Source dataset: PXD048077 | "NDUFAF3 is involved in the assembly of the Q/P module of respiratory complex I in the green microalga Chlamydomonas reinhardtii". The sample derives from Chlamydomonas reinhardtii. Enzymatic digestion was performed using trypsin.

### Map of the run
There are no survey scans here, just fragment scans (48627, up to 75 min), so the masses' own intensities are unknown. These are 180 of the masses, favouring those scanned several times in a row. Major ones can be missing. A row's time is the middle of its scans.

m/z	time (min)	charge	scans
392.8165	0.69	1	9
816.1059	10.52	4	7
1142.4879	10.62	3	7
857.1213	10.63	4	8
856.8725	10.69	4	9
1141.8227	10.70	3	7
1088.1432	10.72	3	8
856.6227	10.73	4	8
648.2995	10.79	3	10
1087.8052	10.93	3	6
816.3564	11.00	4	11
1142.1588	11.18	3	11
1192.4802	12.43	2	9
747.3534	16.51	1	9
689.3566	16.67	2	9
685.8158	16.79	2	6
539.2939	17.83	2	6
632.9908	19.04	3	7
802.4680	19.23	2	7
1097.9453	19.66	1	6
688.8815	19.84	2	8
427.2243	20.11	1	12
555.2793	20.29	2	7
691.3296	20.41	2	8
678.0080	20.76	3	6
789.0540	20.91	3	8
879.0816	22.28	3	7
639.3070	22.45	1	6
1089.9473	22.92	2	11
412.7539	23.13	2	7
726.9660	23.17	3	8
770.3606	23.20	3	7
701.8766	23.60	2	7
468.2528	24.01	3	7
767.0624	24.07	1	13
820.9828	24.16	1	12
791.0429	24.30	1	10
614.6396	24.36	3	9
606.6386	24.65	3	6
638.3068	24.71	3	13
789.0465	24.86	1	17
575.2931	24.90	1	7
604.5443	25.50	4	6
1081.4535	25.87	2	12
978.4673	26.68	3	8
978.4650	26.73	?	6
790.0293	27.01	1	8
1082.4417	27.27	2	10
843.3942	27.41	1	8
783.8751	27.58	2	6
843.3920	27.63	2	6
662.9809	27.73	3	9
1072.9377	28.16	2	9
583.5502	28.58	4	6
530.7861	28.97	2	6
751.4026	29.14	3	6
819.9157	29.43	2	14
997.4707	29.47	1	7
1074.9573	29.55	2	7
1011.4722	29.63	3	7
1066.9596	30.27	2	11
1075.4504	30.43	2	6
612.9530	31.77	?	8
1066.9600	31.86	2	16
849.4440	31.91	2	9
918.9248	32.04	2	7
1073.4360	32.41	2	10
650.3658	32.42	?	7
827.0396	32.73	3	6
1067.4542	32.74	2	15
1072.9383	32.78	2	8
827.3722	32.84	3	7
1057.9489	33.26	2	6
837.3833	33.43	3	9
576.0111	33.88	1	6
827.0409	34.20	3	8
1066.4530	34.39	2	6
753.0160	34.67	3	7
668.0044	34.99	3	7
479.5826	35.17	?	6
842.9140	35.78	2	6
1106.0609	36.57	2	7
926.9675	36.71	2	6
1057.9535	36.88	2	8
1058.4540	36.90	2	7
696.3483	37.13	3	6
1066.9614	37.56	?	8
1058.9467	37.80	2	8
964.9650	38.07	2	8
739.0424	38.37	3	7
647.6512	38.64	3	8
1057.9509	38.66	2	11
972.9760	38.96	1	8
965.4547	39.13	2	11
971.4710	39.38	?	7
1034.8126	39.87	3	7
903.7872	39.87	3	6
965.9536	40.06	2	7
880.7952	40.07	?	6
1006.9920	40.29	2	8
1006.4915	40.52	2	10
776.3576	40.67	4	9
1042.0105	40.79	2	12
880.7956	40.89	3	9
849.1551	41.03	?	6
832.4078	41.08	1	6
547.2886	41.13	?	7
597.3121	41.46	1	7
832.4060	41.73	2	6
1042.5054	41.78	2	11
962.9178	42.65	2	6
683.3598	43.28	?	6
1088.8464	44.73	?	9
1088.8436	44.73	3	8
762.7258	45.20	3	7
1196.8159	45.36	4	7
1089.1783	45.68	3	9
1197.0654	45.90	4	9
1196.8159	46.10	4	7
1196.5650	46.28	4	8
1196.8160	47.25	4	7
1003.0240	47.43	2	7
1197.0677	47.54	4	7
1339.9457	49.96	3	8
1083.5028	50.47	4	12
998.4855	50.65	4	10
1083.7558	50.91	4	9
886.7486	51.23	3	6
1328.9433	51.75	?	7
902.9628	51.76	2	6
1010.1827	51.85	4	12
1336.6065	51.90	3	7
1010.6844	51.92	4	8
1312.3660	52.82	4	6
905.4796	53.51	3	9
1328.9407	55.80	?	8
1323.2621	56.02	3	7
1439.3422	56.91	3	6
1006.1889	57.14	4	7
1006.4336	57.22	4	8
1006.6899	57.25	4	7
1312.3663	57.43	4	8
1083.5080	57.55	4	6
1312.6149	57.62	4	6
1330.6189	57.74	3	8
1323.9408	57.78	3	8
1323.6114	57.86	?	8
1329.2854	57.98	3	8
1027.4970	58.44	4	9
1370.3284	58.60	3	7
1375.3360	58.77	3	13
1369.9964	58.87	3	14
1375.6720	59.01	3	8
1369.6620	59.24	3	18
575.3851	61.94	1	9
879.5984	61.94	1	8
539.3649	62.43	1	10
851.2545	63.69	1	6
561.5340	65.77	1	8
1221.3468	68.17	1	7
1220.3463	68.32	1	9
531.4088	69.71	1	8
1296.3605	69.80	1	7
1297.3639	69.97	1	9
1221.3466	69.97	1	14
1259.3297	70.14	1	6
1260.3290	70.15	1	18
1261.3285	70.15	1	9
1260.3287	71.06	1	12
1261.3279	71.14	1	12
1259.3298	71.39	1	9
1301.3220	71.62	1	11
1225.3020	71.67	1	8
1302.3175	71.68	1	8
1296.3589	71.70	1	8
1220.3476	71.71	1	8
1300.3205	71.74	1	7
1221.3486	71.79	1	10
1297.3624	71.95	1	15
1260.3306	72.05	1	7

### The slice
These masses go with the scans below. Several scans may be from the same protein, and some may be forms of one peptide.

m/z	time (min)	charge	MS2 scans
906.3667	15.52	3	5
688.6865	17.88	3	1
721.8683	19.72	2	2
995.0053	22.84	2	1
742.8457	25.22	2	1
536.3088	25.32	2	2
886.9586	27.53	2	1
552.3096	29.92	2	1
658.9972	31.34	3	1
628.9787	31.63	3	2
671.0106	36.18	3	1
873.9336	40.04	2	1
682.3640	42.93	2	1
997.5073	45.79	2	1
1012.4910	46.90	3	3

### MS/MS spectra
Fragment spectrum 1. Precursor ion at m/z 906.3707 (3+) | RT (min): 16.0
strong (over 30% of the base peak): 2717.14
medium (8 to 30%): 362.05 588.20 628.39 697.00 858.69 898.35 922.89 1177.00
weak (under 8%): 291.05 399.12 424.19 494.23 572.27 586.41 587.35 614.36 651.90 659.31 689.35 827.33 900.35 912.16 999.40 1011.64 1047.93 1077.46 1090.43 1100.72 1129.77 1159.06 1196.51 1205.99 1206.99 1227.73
Ranking: unidentified

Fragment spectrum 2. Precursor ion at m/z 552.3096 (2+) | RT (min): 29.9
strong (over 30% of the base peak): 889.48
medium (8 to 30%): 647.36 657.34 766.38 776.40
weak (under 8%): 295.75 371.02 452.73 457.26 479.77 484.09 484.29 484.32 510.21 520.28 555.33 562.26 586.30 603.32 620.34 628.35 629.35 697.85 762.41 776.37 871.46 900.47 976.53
Ranking:
- TLLEYLHSK	0.99
Matched peaks: b4 = 457.26 | y4 = 484.29 | b5 = 620.34 | y5-H2O = 629.35 | y5 = 647.36 | y6 = 776.40 | y7-H2O = 871.46 | y7 = 889.48

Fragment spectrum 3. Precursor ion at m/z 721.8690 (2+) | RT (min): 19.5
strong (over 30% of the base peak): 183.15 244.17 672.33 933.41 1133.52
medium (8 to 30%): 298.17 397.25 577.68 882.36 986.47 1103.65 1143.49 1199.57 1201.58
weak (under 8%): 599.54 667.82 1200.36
Ranking:
- VPISIC(+57.02)EERDPK	0.90
Matched peaks: PIS internal = 298.17 | b4 = 397.25 | y11++ = 672.33 | y7 = 933.41 | y9 = 1133.52 | b10 = 1199.57

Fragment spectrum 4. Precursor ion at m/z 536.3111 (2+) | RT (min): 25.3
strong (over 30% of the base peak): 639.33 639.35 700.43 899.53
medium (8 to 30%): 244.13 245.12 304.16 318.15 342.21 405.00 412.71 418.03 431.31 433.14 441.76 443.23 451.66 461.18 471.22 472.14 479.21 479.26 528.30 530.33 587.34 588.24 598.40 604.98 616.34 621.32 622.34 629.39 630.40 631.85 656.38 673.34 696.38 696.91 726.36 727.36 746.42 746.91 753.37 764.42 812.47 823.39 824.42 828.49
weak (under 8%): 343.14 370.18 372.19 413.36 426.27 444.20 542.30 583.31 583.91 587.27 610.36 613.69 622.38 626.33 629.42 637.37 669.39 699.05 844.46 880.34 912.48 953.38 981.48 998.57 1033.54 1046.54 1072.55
Ranking:
- TAAQAVLLER	0.99
Matched peaks: b3 = 244.13 | y2 = 304.16 | y6-NH3++ = 342.21 | b4 = 372.19 | y8-NH3++ = 441.76 | b5 = 443.23 | y4 = 530.33 | b6 = 542.30 | y5 = 629.39 | b7-H2O = 637.37 | y6 = 700.43 | y7 = 828.49 | y8 = 899.53

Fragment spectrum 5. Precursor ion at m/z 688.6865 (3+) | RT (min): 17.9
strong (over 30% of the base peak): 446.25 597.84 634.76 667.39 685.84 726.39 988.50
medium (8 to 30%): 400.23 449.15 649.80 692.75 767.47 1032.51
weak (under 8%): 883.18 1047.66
Ranking:
- LVRGDQGQEGEEVVAPPAGR	0.60
Matched peaks: y4 = 400.23 | b12++ = 649.80 | y7 = 667.39 | b7 = 726.39

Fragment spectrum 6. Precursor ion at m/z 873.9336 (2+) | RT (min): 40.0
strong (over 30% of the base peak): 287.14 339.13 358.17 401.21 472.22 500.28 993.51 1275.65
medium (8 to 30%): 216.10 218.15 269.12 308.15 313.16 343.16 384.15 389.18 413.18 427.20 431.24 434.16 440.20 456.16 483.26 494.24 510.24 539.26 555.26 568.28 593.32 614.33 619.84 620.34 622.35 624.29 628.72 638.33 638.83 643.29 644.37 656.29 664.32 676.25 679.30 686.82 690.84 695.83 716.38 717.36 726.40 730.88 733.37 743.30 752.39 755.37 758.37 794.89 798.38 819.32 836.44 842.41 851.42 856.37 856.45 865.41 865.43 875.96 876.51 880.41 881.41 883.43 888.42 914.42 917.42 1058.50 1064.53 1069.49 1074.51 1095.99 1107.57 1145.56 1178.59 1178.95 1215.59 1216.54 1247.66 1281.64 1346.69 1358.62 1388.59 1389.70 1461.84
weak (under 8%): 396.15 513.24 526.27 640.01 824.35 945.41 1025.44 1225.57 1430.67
Ranking:
- SQAANPNAIMESMALAK	0.99
Matched peaks: b2 = 216.10 | y2 = 218.15 | b3-H2O = 269.12 | b3 = 287.14 | b4 = 358.17 | b5 = 472.22 | y6 = 620.34 | y12++ = 638.33 | y12++ isotope = 638.83 | y14++ = 730.88 | precursor-NH3++ = 865.41 | y8 = 880.41 | y9 = 993.51 | y10 = 1064.53 | y11 = 1178.59 | y12 = 1275.65 | y13 = 1389.70

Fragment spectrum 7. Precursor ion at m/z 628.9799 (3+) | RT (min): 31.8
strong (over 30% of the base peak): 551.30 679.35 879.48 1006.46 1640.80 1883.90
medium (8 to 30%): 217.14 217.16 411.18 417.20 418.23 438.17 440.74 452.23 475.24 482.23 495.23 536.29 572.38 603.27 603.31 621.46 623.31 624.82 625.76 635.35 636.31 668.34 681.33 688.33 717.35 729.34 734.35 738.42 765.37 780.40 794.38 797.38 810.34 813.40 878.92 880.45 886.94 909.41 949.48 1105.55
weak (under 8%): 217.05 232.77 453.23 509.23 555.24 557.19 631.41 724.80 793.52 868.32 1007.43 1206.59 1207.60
Ranking:
- LMLADHVVPDDQVYNR	0.99
Matched peaks: a2 = 217.14 | y8-NH3++ = 495.23 | y4 = 551.30 | PDDQV internal = 555.24 | precursor-NH3+++ = 623.31 | y5 = 679.35 | b6 = 681.33 | b13++ = 717.35 | b7 = 780.40 | y6 = 794.38 | b8 = 879.48 | y7 = 909.41 | y8 = 1006.46 | y9 = 1105.55 | b11 = 1206.59 | b11 isotope = 1207.60 | y14 = 1640.80

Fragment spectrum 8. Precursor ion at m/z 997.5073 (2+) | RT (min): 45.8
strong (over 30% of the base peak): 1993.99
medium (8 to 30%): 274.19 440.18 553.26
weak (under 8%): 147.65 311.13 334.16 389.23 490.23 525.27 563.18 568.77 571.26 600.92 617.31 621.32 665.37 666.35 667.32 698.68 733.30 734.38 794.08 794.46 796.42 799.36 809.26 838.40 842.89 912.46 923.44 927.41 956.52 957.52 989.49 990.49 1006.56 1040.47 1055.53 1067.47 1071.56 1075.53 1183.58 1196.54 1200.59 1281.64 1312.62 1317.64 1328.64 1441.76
Ranking:
- (-17.03)-QAQELLQEDYKYLDVR	0.99
Matched peaks: y2 = 274.19 | b3 = 311.13 | b4 = 440.18 | a5 = 525.27 | b5 = 553.26 | y5 = 665.37 | b6 = 666.35 | b8 = 923.44 | y7 = 956.52 | y8 = 1071.56 | y9-NH3 = 1183.58 | y9 = 1200.59 | b11-NH3 = 1312.62 | y10 = 1328.64 | y11 = 1441.76 | precursor = 1993.99

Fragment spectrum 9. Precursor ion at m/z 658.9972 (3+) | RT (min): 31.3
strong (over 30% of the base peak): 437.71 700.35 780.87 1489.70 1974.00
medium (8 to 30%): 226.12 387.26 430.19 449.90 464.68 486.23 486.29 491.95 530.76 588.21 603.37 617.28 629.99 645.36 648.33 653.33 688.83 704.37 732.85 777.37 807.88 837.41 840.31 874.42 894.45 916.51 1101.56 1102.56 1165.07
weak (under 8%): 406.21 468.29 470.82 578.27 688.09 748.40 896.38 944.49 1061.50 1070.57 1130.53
Ranking:
- STLLADGEKWPEADTVSR	0.99
Matched peaks: DGEK internal = 430.19 | y8++ = 437.71 | b5-H2O = 468.29 | b5 = 486.29 | y9++ = 530.76 | y17+++ = 629.99 | y6 = 648.33 | precursor-NH3+++ = 653.33 | y7 = 777.37 | y14++ = 780.87 | b15++ = 807.88 | y15++ = 837.41 | y8 = 874.42 | y17++ = 944.49 | b10 = 1101.56 | b10 isotope = 1102.56 | y13 = 1489.70

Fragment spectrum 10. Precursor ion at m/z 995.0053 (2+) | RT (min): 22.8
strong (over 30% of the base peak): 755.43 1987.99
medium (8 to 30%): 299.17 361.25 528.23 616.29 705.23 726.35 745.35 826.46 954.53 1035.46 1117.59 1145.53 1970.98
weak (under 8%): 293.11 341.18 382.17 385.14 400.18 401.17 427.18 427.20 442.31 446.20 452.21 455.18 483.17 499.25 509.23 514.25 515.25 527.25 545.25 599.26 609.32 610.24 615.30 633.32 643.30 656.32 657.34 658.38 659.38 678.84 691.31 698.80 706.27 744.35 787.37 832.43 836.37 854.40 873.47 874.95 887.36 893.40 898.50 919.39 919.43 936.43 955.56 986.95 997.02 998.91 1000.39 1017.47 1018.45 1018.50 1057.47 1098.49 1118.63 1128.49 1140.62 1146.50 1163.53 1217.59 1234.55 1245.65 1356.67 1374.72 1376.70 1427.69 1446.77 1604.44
Ranking:
- QTSEVAQQYGAAPPAETIK	0.99
Matched peaks: VAQ internal = 299.17 | y3 = 361.25 | b4 = 446.20 | b5-H2O = 527.25 | b5-NH3 = 528.23 | b5 = 545.25 | b6-NH3 = 599.26 | b6 = 616.29 | y6 = 658.38 | y13-NH3++ = 678.84 | b7-H2O = 726.35 | b7 = 744.35 | y7 = 755.43 | y8 = 826.46 | b8-H2O = 854.40 | y10 = 954.53 | b9-H2O = 1017.47 | b9-NH3 = 1018.45 | b9 = 1035.46 | y11 = 1117.59 | b11-H2O = 1145.53 | b11-NH3 = 1146.50 | b11 = 1163.53 | b12 = 1234.55 | y12 = 1245.65 | y13-NH3 = 1356.67 | y14-NH3 = 1427.69

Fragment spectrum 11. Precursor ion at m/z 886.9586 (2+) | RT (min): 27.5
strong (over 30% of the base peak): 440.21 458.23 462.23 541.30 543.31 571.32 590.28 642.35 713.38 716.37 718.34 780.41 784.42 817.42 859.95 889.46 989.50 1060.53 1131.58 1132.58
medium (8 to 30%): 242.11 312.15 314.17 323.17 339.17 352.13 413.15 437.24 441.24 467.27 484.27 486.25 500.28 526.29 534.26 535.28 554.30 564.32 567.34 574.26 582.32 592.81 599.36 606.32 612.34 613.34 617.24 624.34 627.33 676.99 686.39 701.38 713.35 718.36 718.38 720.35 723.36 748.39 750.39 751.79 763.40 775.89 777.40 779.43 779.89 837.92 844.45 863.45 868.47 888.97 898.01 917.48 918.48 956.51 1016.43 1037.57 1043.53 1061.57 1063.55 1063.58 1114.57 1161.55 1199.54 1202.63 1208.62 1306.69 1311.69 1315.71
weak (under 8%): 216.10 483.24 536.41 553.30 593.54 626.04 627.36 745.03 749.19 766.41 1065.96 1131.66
Ranking:
- SPATTLAAATAVQGAGTER	0.98
Matched peaks: b4-H2O = 339.17 | b5-H2O = 440.21 | b5 = 458.23 | y4 = 462.23 | y10-H2O++ = 486.25 | a6 = 543.31 | b6-H2O = 553.30 | b6 = 571.32 | y6 = 590.28 | y13-H2O++ = 592.81 | b7-H2O = 624.34 | b7 = 642.35 | b8 = 713.38 | y7 = 718.34 | y16-H2O++ = 750.39 | b9-H2O = 766.41 | b9 = 784.42 | y8 = 817.42 | b11 = 956.51 | y10 = 989.50 | b12-H2O = 1037.57 | y11-NH3 = 1043.53 | y11 = 1060.53 | y12-NH3 = 1114.57 | y12 = 1131.58 | y13 = 1202.63 | b15 = 1311.69 | y14 = 1315.71

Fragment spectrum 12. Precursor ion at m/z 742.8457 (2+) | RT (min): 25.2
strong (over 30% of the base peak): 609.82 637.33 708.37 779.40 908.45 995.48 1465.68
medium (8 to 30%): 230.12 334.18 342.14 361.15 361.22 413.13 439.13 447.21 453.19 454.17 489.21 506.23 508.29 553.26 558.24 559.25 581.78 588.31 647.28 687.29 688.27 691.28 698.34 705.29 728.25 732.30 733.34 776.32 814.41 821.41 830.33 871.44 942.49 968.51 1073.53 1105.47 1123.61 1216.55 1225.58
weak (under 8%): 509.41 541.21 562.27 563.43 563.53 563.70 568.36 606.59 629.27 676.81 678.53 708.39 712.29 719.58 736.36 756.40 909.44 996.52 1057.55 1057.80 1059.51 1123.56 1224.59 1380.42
Ranking:
- AGMTQSEAAEFVSR picked at isotope +1	0.99
Matched peaks: b4 = 361.15 | y3 = 361.22 | b5 = 489.21 | y4 = 508.29 | y10-H2O++ = 553.26 | b6-H2O = 558.24 | b6-H2O isotope = 559.25 | y10++ = 562.27 | y5 = 637.33 | b7-H2O = 687.29 | b7-NH3 = 688.27 | b7 = 705.29 | y6 = 708.37 | precursor-H2O++ = 733.34 | b8 = 776.32 | y7 = 779.40 | b9-NH3 = 830.33 | y8 = 908.45 | y9 = 995.48 | b11-H2O = 1105.47 | y10 = 1123.56 | y11 = 1224.59

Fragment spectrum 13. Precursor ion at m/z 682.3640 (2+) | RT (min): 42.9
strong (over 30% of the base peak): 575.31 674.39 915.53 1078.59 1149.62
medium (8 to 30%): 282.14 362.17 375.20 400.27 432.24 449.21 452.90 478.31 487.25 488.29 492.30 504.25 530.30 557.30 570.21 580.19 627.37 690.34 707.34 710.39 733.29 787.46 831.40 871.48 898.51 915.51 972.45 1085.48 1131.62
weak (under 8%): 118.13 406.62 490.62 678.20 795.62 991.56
Ranking:
- DVAYQLVSLAER	0.99
Matched peaks: y3 = 375.20 | b4 = 449.21 | y4 = 488.29 | y5-H2O = 557.30 | y5 = 575.31 | y6 = 674.39 | b6 = 690.34 | y7 = 787.46 | y8-NH3 = 898.51 | y8 = 915.53 | y9 = 1078.59 | y10-H2O = 1131.62 | y10 = 1149.62

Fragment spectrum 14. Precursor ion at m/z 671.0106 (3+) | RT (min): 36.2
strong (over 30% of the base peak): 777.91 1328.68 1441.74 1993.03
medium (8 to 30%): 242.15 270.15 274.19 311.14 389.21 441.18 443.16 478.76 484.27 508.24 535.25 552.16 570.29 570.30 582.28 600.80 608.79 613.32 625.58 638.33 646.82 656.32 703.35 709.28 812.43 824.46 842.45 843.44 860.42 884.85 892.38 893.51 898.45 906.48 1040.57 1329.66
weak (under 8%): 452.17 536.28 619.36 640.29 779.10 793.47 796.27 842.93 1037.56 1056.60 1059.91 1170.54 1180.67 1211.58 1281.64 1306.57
Ranking:
- QAQELLQEDYKYLDVR	0.99
Matched peaks: y2 = 274.19 | b3-NH3 = 311.14 | y3 = 389.21 | y7++ = 478.76 | y8++ = 536.28 | b5 = 570.29 | y9++ = 600.80 | y10-NH3++ = 656.32 | y12++ = 777.91 | y6 = 793.47 | y13++ = 842.45 | b14-H2O++ = 860.42 | y14++ = 906.48 | y11 = 1441.74

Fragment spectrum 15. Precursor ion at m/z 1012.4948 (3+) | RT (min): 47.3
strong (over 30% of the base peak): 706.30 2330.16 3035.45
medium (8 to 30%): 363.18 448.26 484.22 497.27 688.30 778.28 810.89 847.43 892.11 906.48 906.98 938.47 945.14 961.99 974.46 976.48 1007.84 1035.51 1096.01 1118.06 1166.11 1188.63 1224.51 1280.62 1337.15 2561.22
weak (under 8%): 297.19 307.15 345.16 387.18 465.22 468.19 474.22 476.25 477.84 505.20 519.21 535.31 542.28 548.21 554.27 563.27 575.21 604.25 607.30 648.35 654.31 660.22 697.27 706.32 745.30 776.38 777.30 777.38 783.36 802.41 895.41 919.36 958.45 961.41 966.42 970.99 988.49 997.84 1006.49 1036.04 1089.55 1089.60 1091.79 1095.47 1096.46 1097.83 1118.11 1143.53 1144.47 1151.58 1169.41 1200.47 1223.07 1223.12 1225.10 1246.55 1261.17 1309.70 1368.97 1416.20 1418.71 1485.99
Ranking:
- GFTGIDDPYEEPLNAEVVLEAETADGKR	0.99
Matched peaks: b4-H2O = 345.16 | a5 = 448.26 | b5 = 476.25 | b7-H2O = 688.30 | b7 = 706.30 | y7 = 776.38 | y8 = 847.43 | y17++ = 906.48 | y17++ isotope = 906.98 | y9-H2O = 958.45 | y18-H2O++ = 961.99 | b9 = 966.42 | y18++ = 970.99 | y9 = 976.48 | precursor-H2O+++ = 1006.49 | y19++ = 1035.51 | y10 = 1089.55 | b10 = 1095.47 | y11 = 1188.63 | y22++ = 1223.07 | b11 = 1224.51 | y23++ = 1280.62 | y24++ = 1337.15 | y26++ = 1416.20 | y21 = 2330.16 | b24 = 2561.22 | precursor = 3035.45

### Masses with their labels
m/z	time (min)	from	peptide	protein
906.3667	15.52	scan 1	unknown	-
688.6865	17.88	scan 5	LVRGDQGQEGEEVVAPPAGR (uncertain)	CPC1, if the peptide is right
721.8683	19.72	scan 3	VPISIC(+57.02)EERDPK	Adenylyl-sulfate kinase (A0A2K3CVA0)
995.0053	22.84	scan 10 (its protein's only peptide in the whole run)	QTSEVAQQYGAAPPAETIK	Uncharacterized protein (A0A2K3DAU4) (rests on one peptide)
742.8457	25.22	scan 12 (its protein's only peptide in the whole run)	AGMTQSEAAEFVSR picked at isotope +1	Enoyl-CoA hydratase (A0A2K3E1B3) (rests on one peptide)
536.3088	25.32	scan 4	TAAQAVLLER	CPC1
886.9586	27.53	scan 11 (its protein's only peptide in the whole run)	SPATTLAAATAVQGAGTER	Lipoyl-binding domain-containing protein (A0A2K3DPA2) (rests on one peptide)
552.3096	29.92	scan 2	TLLEYLHSK	Adenylyl-sulfate kinase (A0A2K3CVA0)
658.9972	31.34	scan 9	STLLADGEKWPEADTVSR	CPC1
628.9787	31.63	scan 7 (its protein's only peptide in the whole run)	LMLADHVVPDDQVYNR	Enoyl-CoA hydratase (A0A2K3E1B3) (rests on one peptide)
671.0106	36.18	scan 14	QAQELLQEDYKYLDVR	Uncharacterized protein (A8IHY1)
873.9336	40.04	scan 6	SQAANPNAIMESMALAK	CPC1
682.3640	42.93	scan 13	DVAYQLVSLAER	CPC1
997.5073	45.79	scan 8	(-17.03)-QAQELLQEDYKYLDVR	Uncharacterized protein (A8IHY1)
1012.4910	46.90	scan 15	GFTGIDDPYEEPLNAEVVLEAETADGKR	Adenylyl-sulfate kinase (A0A2K3CVA0)

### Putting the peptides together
- Scans 2, 3 and 15: 3 peptides of Adenylyl-sulfate kinase (CHLRE_16g677500v5, A0A2K3CVA0). These scans cover residues 139-150, 163-190 and 199-207 of its 218 residues.
- Scans 4, 6, 9 and 13: 4 peptides of Central pair complex 1 (CPC1, Q6J4H1). These scans cover residues 158-174, 471-482, 773-782 and 1713-1730 of its 1929 residues. Scan 5 may belong here too.
- Scans 7 and 12: 2 peptides of Enoyl-CoA hydratase (CHLRE_02g091850v5, A0A2K3E1B3). These scans cover residues 182-195 and 286-301 of its 370 residues.